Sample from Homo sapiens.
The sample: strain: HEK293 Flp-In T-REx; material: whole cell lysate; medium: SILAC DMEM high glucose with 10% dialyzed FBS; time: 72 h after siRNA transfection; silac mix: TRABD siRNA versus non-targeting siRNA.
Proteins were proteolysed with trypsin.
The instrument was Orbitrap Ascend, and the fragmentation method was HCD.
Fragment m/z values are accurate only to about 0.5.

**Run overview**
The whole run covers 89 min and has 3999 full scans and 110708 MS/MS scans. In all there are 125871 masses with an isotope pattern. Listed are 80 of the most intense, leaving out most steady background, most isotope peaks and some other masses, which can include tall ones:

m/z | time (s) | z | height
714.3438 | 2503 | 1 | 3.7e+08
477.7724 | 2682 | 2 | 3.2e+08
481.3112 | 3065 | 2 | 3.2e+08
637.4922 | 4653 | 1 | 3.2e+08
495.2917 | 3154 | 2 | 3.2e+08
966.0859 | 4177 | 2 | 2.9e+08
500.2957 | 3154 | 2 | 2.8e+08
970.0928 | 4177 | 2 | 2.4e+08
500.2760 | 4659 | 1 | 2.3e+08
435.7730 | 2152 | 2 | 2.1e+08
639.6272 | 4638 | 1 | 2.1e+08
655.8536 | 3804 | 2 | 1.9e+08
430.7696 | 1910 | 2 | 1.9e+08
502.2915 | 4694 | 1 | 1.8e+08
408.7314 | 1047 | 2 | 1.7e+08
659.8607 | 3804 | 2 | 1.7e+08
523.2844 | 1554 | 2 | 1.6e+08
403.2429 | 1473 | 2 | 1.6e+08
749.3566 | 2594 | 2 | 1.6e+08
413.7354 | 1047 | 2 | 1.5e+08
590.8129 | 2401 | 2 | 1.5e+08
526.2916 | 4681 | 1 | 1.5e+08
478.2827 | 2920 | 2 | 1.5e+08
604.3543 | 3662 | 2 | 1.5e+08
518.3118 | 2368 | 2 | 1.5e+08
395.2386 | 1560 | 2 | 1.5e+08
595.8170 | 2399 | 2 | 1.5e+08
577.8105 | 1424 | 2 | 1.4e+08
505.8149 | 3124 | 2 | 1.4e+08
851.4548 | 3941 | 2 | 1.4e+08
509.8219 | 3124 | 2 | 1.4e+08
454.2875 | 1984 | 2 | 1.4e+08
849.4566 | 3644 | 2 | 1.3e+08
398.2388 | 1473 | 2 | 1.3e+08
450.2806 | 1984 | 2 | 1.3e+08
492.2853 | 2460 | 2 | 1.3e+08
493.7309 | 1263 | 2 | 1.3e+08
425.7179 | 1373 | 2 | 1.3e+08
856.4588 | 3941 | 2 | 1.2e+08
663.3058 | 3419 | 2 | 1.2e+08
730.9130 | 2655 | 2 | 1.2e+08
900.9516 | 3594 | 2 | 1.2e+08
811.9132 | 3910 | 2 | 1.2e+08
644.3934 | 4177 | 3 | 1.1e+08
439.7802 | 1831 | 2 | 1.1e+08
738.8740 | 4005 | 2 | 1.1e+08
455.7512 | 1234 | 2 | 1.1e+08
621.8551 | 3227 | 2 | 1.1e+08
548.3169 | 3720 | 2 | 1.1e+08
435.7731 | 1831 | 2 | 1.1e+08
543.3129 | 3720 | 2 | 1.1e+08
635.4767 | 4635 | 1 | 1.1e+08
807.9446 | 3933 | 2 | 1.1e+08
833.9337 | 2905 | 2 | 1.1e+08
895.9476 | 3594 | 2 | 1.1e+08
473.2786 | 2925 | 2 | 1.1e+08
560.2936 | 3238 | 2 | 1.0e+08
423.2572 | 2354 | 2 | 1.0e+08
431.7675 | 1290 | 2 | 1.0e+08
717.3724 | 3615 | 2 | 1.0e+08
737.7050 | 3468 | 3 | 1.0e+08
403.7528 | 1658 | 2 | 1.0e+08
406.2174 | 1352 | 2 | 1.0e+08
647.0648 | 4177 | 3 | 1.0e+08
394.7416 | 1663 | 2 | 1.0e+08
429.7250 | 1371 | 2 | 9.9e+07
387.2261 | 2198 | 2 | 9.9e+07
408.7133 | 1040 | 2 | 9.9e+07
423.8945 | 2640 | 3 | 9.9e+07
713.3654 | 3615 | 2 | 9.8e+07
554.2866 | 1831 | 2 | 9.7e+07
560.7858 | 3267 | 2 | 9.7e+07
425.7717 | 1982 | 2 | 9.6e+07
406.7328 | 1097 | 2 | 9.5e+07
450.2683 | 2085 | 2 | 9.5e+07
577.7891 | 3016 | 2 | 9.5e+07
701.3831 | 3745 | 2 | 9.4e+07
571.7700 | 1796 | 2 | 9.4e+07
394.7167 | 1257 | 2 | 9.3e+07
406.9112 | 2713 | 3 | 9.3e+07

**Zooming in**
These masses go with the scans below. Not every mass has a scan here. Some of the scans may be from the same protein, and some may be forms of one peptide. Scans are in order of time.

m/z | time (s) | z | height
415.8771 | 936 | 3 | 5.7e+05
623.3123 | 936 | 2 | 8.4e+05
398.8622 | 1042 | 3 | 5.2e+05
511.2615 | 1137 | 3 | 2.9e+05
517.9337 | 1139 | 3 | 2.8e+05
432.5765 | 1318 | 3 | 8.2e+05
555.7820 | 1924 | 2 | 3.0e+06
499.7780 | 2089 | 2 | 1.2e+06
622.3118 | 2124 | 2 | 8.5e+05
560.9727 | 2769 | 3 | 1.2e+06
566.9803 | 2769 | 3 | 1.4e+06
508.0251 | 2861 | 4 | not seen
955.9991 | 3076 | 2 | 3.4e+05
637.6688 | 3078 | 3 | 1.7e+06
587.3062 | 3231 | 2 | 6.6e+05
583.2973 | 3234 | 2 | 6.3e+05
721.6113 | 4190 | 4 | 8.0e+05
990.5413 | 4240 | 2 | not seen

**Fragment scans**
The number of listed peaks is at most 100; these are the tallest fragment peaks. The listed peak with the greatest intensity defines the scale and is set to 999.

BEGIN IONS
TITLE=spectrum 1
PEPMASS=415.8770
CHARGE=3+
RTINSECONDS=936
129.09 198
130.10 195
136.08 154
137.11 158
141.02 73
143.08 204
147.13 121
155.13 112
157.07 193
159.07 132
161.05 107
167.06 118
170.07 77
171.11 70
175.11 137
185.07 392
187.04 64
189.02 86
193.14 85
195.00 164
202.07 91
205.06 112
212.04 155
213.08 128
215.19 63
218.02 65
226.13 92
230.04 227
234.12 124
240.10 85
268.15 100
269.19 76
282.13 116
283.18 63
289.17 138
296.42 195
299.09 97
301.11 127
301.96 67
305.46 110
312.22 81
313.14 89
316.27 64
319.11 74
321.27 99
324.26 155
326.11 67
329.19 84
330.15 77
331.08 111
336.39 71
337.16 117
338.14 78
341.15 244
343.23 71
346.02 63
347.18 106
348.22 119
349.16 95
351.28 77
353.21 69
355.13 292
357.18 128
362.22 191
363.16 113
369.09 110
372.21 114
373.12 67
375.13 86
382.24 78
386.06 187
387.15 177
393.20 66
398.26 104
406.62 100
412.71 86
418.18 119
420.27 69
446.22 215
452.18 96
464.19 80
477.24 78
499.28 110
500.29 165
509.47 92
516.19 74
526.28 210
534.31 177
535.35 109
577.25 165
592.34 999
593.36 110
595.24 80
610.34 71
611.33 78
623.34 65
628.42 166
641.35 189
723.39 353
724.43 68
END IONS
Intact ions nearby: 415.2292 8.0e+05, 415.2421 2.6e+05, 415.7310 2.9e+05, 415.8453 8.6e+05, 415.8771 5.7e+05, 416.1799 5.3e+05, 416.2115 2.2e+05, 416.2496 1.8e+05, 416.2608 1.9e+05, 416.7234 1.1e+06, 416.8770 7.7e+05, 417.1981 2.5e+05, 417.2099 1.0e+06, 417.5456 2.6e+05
Peptide candidates:
#1 K[Label:13C(6)15N(2)]PNEGADGQWK[Label:13C(6)15N(2)], probability 0.99
Source protein: SERPINE1 mRNA-binding protein 1 (SERBP1, Q8NC51)
Labelled peaks: 155.13 [y1 +K[Label:13C(6)15N(2)]], 341.15 [y2 +W], 526.28 [y4 +GQ], 641.35 [y5 +D], 321.27 [y5^2+], 234.12 [b2 +K[Label:13C(6)15N(2)]P], 348.22 [b3 +N], 477.24 [b4 +E], 534.31 [b5 +G], 159.07 [Imm-W]

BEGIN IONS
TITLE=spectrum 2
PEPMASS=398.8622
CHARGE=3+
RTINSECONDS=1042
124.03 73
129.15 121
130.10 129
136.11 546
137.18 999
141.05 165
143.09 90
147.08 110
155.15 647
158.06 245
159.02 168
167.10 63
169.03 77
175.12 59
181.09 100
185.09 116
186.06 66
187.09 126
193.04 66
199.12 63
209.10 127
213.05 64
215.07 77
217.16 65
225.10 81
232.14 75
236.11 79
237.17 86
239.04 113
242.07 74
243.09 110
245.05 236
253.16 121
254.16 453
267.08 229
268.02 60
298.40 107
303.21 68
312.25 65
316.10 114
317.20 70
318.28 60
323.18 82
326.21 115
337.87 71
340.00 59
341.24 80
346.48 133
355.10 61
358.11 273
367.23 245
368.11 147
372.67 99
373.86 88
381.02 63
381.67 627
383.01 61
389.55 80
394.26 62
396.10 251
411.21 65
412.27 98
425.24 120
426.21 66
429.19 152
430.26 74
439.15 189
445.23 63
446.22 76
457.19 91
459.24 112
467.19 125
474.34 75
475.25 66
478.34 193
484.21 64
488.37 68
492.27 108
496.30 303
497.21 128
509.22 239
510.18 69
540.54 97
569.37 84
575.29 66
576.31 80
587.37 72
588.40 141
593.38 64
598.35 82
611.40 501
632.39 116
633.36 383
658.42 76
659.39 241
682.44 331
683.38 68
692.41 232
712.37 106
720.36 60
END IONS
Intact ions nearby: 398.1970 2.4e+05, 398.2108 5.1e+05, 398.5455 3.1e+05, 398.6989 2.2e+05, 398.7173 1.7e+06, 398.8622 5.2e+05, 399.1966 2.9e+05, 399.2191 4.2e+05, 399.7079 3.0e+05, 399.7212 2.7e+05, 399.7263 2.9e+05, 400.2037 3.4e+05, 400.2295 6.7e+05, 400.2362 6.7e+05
Peptide candidates:
#1 GGSGSHNWGTVK[Label:13C(6)15N(2)], probability 0.90
Source protein: SERPINE1 mRNA-binding protein 1 (SERBP1, Q8NC51)
Labelled peaks: 155.15 [y1 +K[Label:13C(6)15N(2)]], 254.16 [y2 +V], 412.27 [y4 +GT], 598.35 [y5 +W], 712.37 [y6 +N], 425.24 [y7^2+ +H], 569.37 [y11^2+], 137.18 [y1-H2O], 394.26 [y4-H2O]

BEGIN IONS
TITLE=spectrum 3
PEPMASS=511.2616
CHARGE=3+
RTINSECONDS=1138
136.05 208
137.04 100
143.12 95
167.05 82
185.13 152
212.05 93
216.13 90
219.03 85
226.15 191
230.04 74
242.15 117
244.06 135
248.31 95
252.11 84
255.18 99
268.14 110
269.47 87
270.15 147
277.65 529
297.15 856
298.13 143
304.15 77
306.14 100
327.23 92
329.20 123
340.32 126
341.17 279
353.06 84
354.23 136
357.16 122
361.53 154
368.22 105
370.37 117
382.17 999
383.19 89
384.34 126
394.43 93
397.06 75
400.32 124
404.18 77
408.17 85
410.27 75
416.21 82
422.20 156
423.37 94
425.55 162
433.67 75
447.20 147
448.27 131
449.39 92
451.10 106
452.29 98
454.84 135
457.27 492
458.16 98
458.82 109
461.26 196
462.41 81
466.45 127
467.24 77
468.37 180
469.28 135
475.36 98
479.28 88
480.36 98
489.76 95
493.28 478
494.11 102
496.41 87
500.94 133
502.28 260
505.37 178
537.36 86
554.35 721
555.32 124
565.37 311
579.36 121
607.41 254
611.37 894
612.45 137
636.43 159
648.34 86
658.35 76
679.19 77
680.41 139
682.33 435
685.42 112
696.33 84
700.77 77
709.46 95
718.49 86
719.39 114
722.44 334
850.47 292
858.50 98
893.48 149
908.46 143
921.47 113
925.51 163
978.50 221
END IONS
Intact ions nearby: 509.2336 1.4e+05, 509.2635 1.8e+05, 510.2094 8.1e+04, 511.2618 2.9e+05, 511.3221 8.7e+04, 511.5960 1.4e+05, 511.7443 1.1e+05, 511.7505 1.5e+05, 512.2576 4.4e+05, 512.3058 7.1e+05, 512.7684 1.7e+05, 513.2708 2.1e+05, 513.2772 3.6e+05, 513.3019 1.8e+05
Peptide candidates:
#1 RGPAPQDQAGPGGAPR, probability 0.99
Source protein: Putative lipid scramblase CLPTM1 (CLPTM1, O96005)
Labelled peaks: 400.32 [y4], 457.27 [y5 +G], 554.35 [y6 +P], 277.65 [y6^2+], 611.37 [y7 +G], 682.33 [y8 +A], 925.51 [y10 +DQ], 382.17 [b4], 479.28 [b5 +P], 607.41 [b6 +Q], 304.15 [b6^2+], 722.44 [b7 +D], 850.47 [b8 +Q], 921.47 [b9 +A], 978.50 [b10 +G], 489.76 [b10^2+], 255.18 [y2-NH3], 537.36 [y6-NH3], 461.26 [b9^2+ or b5-H2O], 383.19 [b4 iso1], 458.16 [y5 iso1], 555.32 [y6 iso1], 612.45 [y7 iso1]

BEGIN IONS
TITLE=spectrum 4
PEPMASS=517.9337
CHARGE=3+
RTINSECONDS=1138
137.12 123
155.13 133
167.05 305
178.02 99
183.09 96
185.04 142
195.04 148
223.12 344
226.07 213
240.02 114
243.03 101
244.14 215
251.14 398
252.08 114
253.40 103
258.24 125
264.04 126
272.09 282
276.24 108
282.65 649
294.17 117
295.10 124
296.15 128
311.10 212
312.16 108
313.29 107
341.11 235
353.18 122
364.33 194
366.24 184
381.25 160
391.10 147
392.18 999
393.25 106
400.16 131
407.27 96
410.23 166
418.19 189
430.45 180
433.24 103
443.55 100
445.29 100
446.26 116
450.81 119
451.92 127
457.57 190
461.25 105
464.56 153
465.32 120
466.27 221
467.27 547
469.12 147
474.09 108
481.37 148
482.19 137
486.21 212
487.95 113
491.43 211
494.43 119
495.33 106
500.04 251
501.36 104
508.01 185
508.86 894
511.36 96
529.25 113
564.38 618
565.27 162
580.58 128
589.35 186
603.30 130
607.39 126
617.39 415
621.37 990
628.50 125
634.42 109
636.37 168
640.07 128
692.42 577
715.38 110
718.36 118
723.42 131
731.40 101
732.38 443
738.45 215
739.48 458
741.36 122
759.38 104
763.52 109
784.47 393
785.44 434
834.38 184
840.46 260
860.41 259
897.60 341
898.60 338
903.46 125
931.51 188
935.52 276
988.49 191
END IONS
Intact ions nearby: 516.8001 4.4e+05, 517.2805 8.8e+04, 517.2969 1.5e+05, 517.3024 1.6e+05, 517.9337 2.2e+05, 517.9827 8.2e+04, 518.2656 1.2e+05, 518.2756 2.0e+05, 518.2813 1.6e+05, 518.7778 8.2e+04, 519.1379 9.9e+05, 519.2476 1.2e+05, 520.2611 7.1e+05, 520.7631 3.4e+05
Peptide candidates:
#1 R[Label:13C(6)15N(4)]GPAPQDQAGPGGAPR[Label:13C(6)15N(4)], probability 0.99
Source protein: Putative lipid scramblase CLPTM1 (CLPTM1, O96005)
Labelled peaks: 353.18 [y3 +APR[Label:13C(6)15N(4)]], 410.23 [y4 +G], 467.27 [y5 +G], 564.38 [y6 +P], 282.65 [y6^2+], 621.37 [y7 +G], 692.42 [y8 +A], 935.52 [y10 +DQ], 392.18 [b4], 617.39 [b6 +PQ], 732.38 [b7 +D], 860.41 [b8 +Q], 931.51 [b9 +A], 466.27 [b9^2+], 988.49 [b10 +G], 715.38 [b7-NH3], 565.27 [y6 iso1]

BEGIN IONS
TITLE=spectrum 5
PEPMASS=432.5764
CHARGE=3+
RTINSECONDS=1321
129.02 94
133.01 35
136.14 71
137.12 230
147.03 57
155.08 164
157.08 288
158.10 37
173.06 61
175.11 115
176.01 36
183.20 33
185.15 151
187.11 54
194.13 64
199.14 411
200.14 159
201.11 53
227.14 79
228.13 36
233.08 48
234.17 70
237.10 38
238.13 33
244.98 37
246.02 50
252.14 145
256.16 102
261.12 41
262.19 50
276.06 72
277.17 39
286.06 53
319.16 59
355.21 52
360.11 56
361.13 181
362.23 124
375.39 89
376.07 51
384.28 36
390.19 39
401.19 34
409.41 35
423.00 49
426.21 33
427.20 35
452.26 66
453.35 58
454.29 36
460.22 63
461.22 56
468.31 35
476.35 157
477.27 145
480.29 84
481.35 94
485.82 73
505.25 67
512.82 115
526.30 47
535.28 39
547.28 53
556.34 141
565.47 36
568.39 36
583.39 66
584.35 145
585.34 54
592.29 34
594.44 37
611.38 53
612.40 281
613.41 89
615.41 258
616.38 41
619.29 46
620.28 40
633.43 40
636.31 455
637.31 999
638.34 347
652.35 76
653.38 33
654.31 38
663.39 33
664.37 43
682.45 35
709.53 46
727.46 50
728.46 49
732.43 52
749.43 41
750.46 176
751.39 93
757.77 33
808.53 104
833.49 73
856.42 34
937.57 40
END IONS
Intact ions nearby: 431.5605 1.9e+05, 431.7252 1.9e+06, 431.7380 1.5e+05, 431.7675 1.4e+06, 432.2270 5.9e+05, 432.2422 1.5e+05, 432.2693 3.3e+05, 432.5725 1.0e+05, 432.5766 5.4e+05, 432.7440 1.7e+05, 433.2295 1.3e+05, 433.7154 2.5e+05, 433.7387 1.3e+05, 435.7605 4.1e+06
Peptide candidates:
#1 ALSSEGK[Label:13C(6)15N(2)]PYVTK[Label:13C(6)15N(2)], probability 0.99
Source protein: Spectrin alpha chain, non-erythrocytic 1 (SPTAN1, Q13813)
Labelled peaks: 155.08 [y1 +K[Label:13C(6)15N(2)]], 256.16 [y2 +T], 355.21 [y3 +V], 615.41 [y5 +PY], 808.53 [y7 +GK[Label:13C(6)15N(2)]], 937.57 [y8 +E], 512.82 [y9^2+ +S], 556.34 [y10^2+ +S], 185.15 [b2 +AL], 137.12 [y1-H2O], 157.08 [a2], 136.14 [Imm-Y], 616.38 [y5 iso1]

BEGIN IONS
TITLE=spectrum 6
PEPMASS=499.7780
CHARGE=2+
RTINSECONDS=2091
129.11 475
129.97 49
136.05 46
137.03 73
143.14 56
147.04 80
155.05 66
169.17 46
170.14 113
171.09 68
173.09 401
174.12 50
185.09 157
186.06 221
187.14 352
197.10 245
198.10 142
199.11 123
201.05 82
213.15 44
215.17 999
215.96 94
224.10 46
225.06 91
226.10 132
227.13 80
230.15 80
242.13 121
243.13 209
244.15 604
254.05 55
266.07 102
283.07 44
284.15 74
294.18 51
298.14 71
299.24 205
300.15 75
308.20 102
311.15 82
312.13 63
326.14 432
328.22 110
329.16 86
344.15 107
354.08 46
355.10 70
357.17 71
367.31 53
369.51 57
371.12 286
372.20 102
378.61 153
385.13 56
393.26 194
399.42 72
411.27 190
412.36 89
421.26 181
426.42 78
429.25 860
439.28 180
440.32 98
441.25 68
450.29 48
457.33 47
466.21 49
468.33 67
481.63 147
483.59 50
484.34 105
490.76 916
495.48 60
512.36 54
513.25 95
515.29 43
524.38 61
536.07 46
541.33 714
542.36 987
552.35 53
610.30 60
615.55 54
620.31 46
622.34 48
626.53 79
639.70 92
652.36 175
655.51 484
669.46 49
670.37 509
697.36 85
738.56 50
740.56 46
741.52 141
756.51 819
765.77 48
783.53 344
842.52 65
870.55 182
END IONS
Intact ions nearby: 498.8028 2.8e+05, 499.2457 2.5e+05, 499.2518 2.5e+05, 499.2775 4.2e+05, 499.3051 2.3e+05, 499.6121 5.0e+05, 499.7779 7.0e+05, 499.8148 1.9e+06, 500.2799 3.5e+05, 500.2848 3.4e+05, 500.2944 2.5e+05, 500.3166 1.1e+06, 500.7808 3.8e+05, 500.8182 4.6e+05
Peptide candidates:
#1 QSLEGLSVR[Label:13C(6)15N(4)], probability 0.99
Source protein: Putative lipid scramblase CLPTM1 (CLPTM1, O96005)
Labelled peaks: 185.09 [y1 +R[Label:13C(6)15N(4)]], 284.15 [y2 +V], 371.12 [y3 +S], 484.34 [y4 +L], 541.33 [y5 +G], 670.37 [y6 +E], 783.53 [y7 +L], 870.55 [y8 +S], 515.29 [b5], 466.21 [y4-H2O], 524.38 [y5-NH3], 652.36 [y6-H2O], 311.15 [b3-H2O], 610.30 [b6-H2O], 697.36 [b7-H2O], 490.76 [precursor-H2O^2+], 372.20 [y3 iso1]

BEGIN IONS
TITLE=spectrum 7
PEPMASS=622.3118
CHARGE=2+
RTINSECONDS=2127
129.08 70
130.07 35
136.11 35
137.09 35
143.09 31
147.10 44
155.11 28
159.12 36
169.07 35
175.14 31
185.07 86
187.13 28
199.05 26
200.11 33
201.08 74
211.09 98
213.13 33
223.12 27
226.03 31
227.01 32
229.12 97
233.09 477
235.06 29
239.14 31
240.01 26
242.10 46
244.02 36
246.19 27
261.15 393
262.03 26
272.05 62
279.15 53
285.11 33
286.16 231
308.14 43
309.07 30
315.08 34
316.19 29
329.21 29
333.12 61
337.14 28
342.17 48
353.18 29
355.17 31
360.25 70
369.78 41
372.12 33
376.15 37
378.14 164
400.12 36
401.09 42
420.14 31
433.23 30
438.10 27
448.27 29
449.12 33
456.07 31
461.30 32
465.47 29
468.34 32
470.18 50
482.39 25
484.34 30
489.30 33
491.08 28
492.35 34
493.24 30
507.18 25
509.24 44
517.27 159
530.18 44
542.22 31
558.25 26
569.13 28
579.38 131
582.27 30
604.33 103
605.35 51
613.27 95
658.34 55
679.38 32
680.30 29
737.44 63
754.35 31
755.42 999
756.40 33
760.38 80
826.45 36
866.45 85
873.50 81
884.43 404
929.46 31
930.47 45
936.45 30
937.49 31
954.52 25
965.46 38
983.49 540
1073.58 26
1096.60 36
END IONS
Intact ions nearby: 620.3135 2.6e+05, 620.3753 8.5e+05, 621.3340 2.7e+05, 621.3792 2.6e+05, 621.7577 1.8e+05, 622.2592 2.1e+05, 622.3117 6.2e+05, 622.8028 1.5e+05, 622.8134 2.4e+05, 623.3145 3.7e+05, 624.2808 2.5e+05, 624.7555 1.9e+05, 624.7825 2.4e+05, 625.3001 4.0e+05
Peptide candidates:
#1 FLVEPQEDTR[Label:13C(6)15N(4)], probability 0.99
Source protein: Ubiquitin carboxyl-terminal hydrolase 11 (USP11, P51784)
Labelled peaks: 185.07 [y1 +R[Label:13C(6)15N(4)]], 286.16 [y2 +T], 530.18 [y4 +ED], 658.34 [y5 +Q], 755.42 [y6 +P], 378.14 [y6^2+], 884.43 [y7 +E], 983.49 [y8 +V], 1096.60 [y9 +L], 261.15 [b2 +FL], 360.25 [b3 +V], 489.30 [b4 +E], 737.44 [y6-H2O], 866.45 [y7-H2O], 965.46 [y8-H2O], 342.17 [b3-H2O], 826.45 [b7-NH3], 233.09 [a2], 461.30 [a4], 613.27 [precursor-H2O^2+], 756.40 [y6 iso1]

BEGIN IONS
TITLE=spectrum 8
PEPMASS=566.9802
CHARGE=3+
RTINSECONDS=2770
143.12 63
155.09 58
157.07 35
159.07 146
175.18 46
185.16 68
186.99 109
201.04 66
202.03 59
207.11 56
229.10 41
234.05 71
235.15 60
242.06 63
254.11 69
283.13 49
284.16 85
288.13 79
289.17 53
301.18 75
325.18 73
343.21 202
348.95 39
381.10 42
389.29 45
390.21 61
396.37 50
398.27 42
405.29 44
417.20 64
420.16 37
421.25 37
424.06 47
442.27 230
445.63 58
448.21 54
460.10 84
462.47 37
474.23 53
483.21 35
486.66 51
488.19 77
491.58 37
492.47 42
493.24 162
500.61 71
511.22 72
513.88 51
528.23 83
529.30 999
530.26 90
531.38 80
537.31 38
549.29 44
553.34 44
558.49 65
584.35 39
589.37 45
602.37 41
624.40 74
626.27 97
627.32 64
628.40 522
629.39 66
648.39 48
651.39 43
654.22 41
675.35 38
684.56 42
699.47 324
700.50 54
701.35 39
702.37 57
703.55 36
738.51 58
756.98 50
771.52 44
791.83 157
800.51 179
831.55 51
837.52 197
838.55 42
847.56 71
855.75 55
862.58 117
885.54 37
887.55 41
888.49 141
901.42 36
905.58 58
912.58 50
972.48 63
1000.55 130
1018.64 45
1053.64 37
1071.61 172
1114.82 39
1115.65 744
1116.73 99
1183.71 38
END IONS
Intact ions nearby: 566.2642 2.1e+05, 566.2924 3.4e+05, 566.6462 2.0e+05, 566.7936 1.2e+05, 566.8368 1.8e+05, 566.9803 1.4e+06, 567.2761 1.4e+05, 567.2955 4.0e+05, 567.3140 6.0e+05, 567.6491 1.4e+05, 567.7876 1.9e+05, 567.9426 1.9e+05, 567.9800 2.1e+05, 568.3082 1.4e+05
Peptide candidates:
#1 VSNFK[Label:13C(6)15N(2)]PGVYAVSVTGR[Label:13C(6)15N(4)], probability 0.99
Source protein: Transcription elongation factor SPT4 (SUPT4H1, P63272)
Labelled peaks: 185.16 [y1 +R[Label:13C(6)15N(4)]], 343.21 [y3 +TG], 442.27 [y4 +V], 529.30 [y5 +S], 628.40 [y6 +V], 699.47 [y7 +A], 862.58 [y8 +Y], 1018.64 [y10 +GV], 1115.65 [y11 +P], 558.49 [y11^2+], 626.27 [y12^2+ +K[Label:13C(6)15N(2)]], 756.98 [y14^2+ +NF], 800.51 [y15^2+ +S], 186.99 [b2 +VS], 301.18 [b3 +N], 448.21 [b4 +F], 584.35 [b5 +K[Label:13C(6)15N(2)]], 738.51 [b7 +PG], 837.52 [b8 +V], 1000.55 [b9 +Y], 1071.61 [b10 +A], 325.18 [y3-H2O], 283.13 [b3-H2O], 284.16 [b3-NH3], 1053.64 [b10-H2O], 159.07 [a2], 530.26 [y5 iso1], 700.50 [y7 iso1], 838.55 [b8 iso1], 1116.73 [y11 iso1]

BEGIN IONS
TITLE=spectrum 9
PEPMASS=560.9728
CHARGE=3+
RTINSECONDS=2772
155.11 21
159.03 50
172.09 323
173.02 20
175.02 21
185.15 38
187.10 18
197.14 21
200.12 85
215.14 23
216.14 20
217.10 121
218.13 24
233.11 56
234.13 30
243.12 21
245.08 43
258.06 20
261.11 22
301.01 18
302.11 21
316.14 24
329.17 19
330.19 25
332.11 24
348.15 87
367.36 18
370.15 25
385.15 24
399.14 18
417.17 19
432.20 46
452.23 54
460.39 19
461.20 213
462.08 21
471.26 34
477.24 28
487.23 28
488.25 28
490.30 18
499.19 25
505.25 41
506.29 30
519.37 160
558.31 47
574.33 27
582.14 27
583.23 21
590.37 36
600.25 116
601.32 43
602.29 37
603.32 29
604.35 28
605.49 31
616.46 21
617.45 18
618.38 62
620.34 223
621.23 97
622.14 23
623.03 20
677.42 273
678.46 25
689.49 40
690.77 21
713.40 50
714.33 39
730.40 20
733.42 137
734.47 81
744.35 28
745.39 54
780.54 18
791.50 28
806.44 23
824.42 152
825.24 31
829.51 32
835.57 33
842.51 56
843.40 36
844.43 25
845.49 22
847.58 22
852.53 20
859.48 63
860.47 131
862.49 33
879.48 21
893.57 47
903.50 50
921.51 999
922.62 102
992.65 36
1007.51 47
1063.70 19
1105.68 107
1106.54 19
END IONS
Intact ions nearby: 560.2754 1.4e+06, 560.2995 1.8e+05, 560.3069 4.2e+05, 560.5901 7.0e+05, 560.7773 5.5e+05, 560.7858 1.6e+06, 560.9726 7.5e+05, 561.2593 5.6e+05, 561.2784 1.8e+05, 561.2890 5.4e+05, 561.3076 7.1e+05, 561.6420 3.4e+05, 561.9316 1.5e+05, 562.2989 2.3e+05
Peptide candidates:
#1 VSNFKPGVYAVSVTGR, probability 0.99
Source protein: Transcription elongation factor SPT4 (SUPT4H1, P63272)
Labelled peaks: 432.20 [y4], 217.10 [y4^2+], 519.37 [y5 +S], 618.38 [y6 +V], 689.49 [y7 +A], 852.53 [y8 +Y], 1105.68 [y11 +PGV], 461.20 [y13^3+ +FK], 791.50 [y15^2+ +SN], 730.40 [b7], 829.51 [b8 +V], 992.65 [b9 +Y], 1063.70 [b10 +A], 1106.54 [y11 iso1]

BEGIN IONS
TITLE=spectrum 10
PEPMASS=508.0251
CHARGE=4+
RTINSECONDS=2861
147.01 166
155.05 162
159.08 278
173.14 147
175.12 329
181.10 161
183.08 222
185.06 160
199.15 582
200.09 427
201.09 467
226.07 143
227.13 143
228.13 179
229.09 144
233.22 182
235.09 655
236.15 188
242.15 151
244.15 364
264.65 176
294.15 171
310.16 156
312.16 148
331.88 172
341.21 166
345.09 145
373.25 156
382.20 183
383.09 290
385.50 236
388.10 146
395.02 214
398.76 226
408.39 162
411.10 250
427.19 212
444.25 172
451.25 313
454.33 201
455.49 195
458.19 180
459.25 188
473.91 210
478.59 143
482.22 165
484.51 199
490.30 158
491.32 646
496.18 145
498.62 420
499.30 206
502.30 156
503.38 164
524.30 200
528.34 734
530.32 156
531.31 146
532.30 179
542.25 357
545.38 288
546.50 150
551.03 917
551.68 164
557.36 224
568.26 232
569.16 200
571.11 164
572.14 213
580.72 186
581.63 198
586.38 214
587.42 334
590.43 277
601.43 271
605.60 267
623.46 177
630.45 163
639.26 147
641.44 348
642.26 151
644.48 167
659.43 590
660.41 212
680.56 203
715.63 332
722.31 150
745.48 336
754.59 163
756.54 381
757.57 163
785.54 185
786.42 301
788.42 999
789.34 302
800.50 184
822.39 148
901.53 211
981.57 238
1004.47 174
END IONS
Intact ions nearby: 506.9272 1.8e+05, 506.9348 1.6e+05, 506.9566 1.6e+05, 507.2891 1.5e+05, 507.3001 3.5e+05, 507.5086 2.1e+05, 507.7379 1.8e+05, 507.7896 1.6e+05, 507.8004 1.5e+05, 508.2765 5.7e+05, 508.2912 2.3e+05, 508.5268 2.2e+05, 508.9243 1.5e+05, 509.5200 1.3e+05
Peptide candidates:
#1 NLVTGDHIPTPQDLPQRK, probability 0.99
Source protein: Alpha-endosulfine (ENSA, O43768)
Labelled peaks: 147.01 [y1 +K], 528.34 [y4 +PQR], 641.44 [y5 +L], 756.54 [y6 +D], 981.57 [y8 +PQ], 491.32 [y8^2+], 542.25 [y9^2+ +T], 590.43 [y10^2+ +P], 715.63 [y12^2+ +HI], 901.53 [y16^2+], 228.13 [b2 +NL], 642.26 [y5 iso1], 757.57 [y6 iso1]

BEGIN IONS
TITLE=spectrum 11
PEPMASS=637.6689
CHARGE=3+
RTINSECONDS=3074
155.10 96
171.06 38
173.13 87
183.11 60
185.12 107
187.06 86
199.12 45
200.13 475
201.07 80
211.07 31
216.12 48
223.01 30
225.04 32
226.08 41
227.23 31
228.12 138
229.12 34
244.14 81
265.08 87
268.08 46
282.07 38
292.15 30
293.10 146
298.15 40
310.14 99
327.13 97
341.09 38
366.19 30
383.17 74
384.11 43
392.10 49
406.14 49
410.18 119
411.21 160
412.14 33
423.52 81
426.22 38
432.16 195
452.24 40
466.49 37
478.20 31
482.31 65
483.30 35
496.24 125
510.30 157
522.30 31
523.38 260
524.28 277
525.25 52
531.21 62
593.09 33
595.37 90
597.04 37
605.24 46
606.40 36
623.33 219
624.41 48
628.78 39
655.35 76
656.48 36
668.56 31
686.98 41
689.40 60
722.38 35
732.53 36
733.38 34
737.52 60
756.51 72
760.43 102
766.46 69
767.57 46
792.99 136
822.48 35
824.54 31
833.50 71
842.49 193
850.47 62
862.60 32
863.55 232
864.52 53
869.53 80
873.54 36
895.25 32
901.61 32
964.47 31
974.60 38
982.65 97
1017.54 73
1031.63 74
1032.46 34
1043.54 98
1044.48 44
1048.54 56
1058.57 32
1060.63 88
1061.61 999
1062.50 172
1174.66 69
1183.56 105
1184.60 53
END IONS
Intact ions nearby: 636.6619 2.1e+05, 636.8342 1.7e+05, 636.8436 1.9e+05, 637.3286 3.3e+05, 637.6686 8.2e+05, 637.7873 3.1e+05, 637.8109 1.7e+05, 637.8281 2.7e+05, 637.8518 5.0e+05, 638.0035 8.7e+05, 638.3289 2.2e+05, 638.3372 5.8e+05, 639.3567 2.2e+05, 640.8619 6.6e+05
Compared with scan 10, the neutral mass is about 118.09 Da lighter. Recurring here: that scan's b2. Moved by the same mass, divided by the ion's charge: scan 10's y4 to 410.18 (y3 here), y5 to 523.38 (y4 here), y8 to 863.55 (y7 here), y16^2+ to 842.49 (y15^2+ here).
Peptide candidates:
#1 NLVTGDHIPTPQDLPQR[Label:13C(6)15N(4)], probability 0.98
Source protein: Alpha-endosulfine (ENSA, O43768)
Labelled peaks: 185.12 [y1 +R[Label:13C(6)15N(4)]], 410.18 [y3 +PQ], 523.38 [y4 +L], 766.46 [y6 +QD], 863.55 [y7 +P], 964.47 [y8 +T], 1061.61 [y9 +P], 1174.66 [y10 +I], 792.99 [y14^2+], 842.49 [y15^2+ +V], 228.12 [b2 +NL], 327.13 [b3 +V], 850.47 [b8], 1048.54 [b10 +PT], 1043.54 [y9-H2O], 310.14 [b3-NH3], 411.21 [b4-NH3], 200.13 [a2], 432.16 [y7^2+ or y11-H2O^3+], 412.14 [b4-NH3 iso1], 864.52 [y7 iso1], 1044.48 [y9-H2O iso1], 1062.50 [y9 iso1]

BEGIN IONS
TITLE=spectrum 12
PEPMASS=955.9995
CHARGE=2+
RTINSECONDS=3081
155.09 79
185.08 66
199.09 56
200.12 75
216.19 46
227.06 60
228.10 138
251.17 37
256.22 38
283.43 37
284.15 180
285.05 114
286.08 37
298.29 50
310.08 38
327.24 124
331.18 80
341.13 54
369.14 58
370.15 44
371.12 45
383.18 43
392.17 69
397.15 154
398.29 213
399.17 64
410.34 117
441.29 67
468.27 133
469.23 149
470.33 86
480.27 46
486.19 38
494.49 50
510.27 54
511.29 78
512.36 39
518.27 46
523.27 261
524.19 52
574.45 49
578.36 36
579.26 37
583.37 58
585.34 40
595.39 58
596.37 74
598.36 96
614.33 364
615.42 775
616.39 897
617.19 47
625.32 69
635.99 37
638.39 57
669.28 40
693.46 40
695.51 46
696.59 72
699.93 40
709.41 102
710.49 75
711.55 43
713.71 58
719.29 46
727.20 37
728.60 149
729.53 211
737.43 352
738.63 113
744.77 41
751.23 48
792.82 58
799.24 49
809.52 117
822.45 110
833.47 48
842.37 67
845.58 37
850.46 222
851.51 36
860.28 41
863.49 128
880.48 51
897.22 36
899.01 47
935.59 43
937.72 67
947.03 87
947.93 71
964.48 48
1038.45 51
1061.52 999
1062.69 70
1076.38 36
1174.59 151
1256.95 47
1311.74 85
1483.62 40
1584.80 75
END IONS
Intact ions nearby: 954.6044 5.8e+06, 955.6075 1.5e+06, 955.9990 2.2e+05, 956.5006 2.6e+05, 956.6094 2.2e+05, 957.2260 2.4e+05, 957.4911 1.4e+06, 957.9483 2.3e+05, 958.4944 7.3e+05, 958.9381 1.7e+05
Same neutral mass as scan 11, in a different charge state and at about the same time. Shared peaks include scan 11's b3, b8, y1, y4, y7, y8, y9 and y10.
Peptide candidates:
#1 NLVTGDHIPTPQDLPQR[Label:13C(6)15N(4)], probability 0.99
Source protein: Alpha-endosulfine (ENSA, O43768)
Labelled peaks: 185.08 [y1 +R[Label:13C(6)15N(4)]], 523.27 [y4 +LPQ], 638.39 [y5 +D], 863.49 [y7 +PQ], 964.48 [y8 +T], 1061.52 [y9 +P], 1174.59 [y10 +I], 1311.74 [y11 +H], 1584.80 [y14 +TGD], 899.01 [y16^2+ +LV], 228.10 [b2 +NL], 327.24 [b3 +V], 737.43 [b7], 850.46 [b8 +I], 392.17 [y3-H2O], 310.08 [b3-NH3], 468.27 [b5-NH3], 583.37 [b6-NH3], 719.29 [b7-H2O], 200.12 [a2], 709.41 [a7], 822.45 [a8], 410.34 [y3 or b4-H2O], 947.03 [precursor-H2O^2+], 524.19 [y4 iso1], 851.51 [b8 iso1], 1062.69 [y9 iso1]

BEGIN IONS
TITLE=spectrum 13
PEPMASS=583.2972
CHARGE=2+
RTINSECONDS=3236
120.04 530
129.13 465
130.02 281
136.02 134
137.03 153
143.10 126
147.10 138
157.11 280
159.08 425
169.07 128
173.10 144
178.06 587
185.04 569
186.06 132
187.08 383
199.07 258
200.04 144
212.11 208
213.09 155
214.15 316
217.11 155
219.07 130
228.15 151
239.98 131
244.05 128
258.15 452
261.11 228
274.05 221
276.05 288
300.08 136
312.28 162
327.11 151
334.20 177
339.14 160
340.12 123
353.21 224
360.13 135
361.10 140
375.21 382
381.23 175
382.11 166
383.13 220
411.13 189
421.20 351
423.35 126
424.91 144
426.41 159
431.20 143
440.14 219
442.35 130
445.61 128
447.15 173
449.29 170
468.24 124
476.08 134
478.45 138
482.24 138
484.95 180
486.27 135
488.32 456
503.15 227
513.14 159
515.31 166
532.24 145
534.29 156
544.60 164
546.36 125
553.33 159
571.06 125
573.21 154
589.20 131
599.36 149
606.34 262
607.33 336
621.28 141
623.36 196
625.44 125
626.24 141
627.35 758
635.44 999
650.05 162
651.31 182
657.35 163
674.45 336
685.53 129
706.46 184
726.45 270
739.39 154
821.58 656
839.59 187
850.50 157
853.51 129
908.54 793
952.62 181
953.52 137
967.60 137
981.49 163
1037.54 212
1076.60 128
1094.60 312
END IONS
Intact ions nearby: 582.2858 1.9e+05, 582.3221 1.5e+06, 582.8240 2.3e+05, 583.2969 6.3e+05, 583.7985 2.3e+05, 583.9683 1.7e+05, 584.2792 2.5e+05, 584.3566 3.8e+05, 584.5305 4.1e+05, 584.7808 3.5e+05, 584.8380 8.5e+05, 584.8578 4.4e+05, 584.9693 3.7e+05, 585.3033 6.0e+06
Peptide candidates:
#1 AGESWFLVEK, probability 0.99
Source protein: Ubiquitin carboxyl-terminal hydrolase 11 (USP11, P51784)
Labelled peaks: 147.10 [y1 +K], 276.05 [y2 +E], 375.21 [y3 +V], 488.32 [y4 +L], 635.44 [y5 +F], 821.58 [y6 +W], 908.54 [y7 +S], 1037.54 [y8 +E], 1094.60 [y9 +G], 129.13 [b2 +AG], 258.15 [b3 +E], 1076.60 [y9-H2O], 327.11 [b4-H2O], 120.04 [Imm-F], 159.08 [Imm-W]

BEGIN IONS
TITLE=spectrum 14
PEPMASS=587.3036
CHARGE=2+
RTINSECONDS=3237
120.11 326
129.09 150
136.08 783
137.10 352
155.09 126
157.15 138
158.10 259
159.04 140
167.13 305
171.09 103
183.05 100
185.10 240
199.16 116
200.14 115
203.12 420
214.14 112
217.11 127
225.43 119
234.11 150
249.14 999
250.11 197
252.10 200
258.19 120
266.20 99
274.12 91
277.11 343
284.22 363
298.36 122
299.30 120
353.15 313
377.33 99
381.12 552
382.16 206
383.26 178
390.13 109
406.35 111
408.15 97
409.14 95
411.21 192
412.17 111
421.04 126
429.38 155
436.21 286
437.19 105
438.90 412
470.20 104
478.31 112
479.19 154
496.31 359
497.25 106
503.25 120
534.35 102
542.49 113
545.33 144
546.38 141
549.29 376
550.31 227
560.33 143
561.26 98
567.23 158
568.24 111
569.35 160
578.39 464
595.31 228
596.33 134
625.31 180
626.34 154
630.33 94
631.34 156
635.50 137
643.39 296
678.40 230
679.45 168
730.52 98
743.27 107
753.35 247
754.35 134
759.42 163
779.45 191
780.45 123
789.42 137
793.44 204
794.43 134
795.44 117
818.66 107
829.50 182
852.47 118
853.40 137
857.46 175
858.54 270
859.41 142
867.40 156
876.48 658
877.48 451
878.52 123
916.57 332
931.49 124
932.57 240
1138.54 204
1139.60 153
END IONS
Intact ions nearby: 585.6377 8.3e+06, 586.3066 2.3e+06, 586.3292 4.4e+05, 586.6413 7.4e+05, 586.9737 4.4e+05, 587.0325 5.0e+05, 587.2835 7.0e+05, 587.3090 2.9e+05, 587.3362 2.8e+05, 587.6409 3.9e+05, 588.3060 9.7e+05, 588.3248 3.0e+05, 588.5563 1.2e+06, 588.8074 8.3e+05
Against scan 13, this peptide measures about 8.01 Da heavier. Shared peaks include scan 13's b2 and b3. Moved by the same mass: that scan's y1 to 155.09, y2 to 284.22, y3 to 383.26, y4 to 496.31, y5 to 643.39.
Peptide candidates:
#1 AGESWFLVEK[Label:13C(6)15N(2)], probability 0.99
Source protein: Ubiquitin carboxyl-terminal hydrolase 11 (USP11, P51784)
Labelled peaks: 155.09 [y1 +K[Label:13C(6)15N(2)]], 284.22 [y2 +E], 383.26 [y3 +V], 496.31 [y4 +L], 643.39 [y5 +F], 829.50 [y6 +W], 916.57 [y7 +S], 129.09 [b2 +AG], 258.19 [b3 +E], 678.40 [b6 +SWF], 266.20 [y2-H2O], 478.31 [y4-H2O], 578.39 [precursor-H2O^2+], 120.11 [Imm-F], 497.25 [y4 iso1]

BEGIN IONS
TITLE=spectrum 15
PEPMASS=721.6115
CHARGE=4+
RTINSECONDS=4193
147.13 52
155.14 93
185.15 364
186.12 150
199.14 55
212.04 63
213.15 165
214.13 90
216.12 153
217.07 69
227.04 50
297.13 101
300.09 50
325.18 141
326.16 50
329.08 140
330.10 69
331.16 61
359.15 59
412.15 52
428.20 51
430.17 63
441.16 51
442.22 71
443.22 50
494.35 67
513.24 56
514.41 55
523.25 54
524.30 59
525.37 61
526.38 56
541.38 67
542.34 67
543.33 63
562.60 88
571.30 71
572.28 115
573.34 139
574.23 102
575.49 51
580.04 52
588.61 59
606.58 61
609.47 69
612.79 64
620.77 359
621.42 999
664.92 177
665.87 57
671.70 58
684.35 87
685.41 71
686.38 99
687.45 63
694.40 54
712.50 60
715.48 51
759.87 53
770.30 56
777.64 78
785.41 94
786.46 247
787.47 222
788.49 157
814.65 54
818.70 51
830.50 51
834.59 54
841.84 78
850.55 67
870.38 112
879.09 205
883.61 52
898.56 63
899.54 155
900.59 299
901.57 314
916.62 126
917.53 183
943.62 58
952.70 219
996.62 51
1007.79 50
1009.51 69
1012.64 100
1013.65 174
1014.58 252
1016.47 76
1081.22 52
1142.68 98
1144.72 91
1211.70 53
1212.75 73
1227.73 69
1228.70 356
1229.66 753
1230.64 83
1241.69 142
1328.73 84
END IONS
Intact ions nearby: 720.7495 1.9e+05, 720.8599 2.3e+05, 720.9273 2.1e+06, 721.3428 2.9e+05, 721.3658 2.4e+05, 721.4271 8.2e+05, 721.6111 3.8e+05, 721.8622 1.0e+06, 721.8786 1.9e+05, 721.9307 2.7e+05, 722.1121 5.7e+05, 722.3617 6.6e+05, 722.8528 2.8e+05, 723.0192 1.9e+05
Peptide candidates:
#1 AGTFQAFEQFGQQLLAHGHYASPEIK[Label:13C(6)15N(2)], probability 0.90
Source protein: Spectrin alpha chain, non-erythrocytic 1 (SPTAN1, Q13813)
Labelled peaks: 155.14 [y1 +K[Label:13C(6)15N(2)]], 494.35 [y4 +PEI], 1009.51 [y9], 786.46 [y14^2+], 850.55 [y15^2+ +Q], 879.09 [y16^2+ +G], 1081.22 [y19^2+ +EQF], 359.15 [b4-H2O], 952.70 [y17^2+ or y8]

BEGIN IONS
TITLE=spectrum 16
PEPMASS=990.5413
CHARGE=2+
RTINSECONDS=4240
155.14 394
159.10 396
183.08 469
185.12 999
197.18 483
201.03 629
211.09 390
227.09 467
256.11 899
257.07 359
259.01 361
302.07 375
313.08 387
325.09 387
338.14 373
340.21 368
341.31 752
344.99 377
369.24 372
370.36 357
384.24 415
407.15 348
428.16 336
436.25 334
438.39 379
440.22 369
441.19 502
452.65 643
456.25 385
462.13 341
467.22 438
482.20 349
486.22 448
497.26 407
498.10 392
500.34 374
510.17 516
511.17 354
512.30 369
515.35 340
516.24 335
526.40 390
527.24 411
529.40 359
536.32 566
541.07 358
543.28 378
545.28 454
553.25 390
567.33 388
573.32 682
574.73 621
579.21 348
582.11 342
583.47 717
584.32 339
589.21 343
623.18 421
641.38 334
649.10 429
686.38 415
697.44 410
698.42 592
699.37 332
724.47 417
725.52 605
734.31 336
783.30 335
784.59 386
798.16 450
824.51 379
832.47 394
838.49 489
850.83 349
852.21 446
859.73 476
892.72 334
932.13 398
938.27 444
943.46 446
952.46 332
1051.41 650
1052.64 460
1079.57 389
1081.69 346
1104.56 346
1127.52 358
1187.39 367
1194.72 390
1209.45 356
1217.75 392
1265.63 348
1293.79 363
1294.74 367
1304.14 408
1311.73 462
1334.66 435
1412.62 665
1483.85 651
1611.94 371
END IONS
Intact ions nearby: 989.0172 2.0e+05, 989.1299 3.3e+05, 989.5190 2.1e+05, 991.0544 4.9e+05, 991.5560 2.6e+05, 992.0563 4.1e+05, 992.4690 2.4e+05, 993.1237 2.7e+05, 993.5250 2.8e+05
Peptide candidates:
#1 IAALQAFADQLIAAGHYAK[Label:13C(6)15N(2)], probability 0.99
Source protein: Spectrin alpha chain, non-erythrocytic 1 (SPTAN1, Q13813)
Labelled peaks: 155.14 [y1 +K[Label:13C(6)15N(2)]], 526.40 [y4 +HYA], 583.47 [y5 +G], 725.52 [y7 +AA], 838.49 [y8 +I], 1079.57 [y10 +QL], 1194.72 [y11 +D], 1265.63 [y12 +A], 1412.62 [y13 +F], 1483.85 [y14 +A], 1611.94 [y15 +Q], 185.12 [b2 +IA], 256.11 [b3 +A], 369.24 [b4 +L], 497.26 [b5 +Q], 697.44 [b7-H2O], 584.32 [y5 iso1]

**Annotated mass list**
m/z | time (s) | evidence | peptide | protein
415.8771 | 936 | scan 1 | K[Label:13C(6)15N(2)]PNEGADGQWK[Label:13C(6)15N(2)] | SERBP1
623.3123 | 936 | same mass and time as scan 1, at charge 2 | K[Label:13C(6)15N(2)]PNEGADGQWK[Label:13C(6)15N(2)] | SERBP1
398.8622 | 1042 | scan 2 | GGSGSHNWGTVK[Label:13C(6)15N(2)] | SERBP1
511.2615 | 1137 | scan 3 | RGPAPQDQAGPGGAPR | CLPTM1
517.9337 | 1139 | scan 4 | R[Label:13C(6)15N(4)]GPAPQDQAGPGGAPR[Label:13C(6)15N(4)] | CLPTM1
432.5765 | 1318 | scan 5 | ALSSEGK[Label:13C(6)15N(2)]PYVTK[Label:13C(6)15N(2)] | SPTAN1
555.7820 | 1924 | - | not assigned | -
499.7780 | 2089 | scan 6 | QSLEGLSVR[Label:13C(6)15N(4)] | CLPTM1
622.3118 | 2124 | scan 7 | FLVEPQEDTR[Label:13C(6)15N(4)] | USP11
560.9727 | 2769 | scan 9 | VSNFKPGVYAVSVTGR | SUPT4H1
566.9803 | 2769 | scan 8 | VSNFK[Label:13C(6)15N(2)]PGVYAVSVTGR[Label:13C(6)15N(4)] | SUPT4H1
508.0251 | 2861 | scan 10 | NLVTGDHIPTPQDLPQRK | ENSA
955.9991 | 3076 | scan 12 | NLVTGDHIPTPQDLPQR[Label:13C(6)15N(4)] | ENSA
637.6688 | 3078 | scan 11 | NLVTGDHIPTPQDLPQR[Label:13C(6)15N(4)] | ENSA
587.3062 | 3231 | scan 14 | AGESWFLVEK[Label:13C(6)15N(2)] | USP11
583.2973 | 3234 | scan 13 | AGESWFLVEK | USP11
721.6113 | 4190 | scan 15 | AGTFQAFEQFGQQLLAHGHYASPEIK[Label:13C(6)15N(2)] | SPTAN1
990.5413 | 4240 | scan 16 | IAALQAFADQLIAAGHYAK[Label:13C(6)15N(2)] | SPTAN1

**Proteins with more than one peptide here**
- Scans 1 and 2: 2 peptides of SERPINE1 mRNA-binding protein 1 (SERBP1, Q8NC51). These scans cover residues 217-228 and 310-320 of its 408 residues.
- Scans 3, 4 and 6: 2 peptides of Putative lipid scramblase CLPTM1 (CLPTM1, O96005). These scans cover residues 75-90 and 386-394 of its 669 residues.
- Scans 5, 15 and 16: 3 peptides of Spectrin alpha chain, non-erythrocytic 1 (SPTAN1, Q13813). These scans cover residues 1392-1417, 1501-1519 and 2415-2426 of its 2472 residues.
- Scans 7, 13 and 14: 2 peptides of Ubiquitin carboxyl-terminal hydrolase 11 (USP11, P51784). These scans cover residues 98-107 and 232-241 of its 963 residues.
- Scans 10, 11 and 12: 2 peptides of Alpha-endosulfine (ENSA, O43768). These scans cover residues 90-107 of its 121 residues.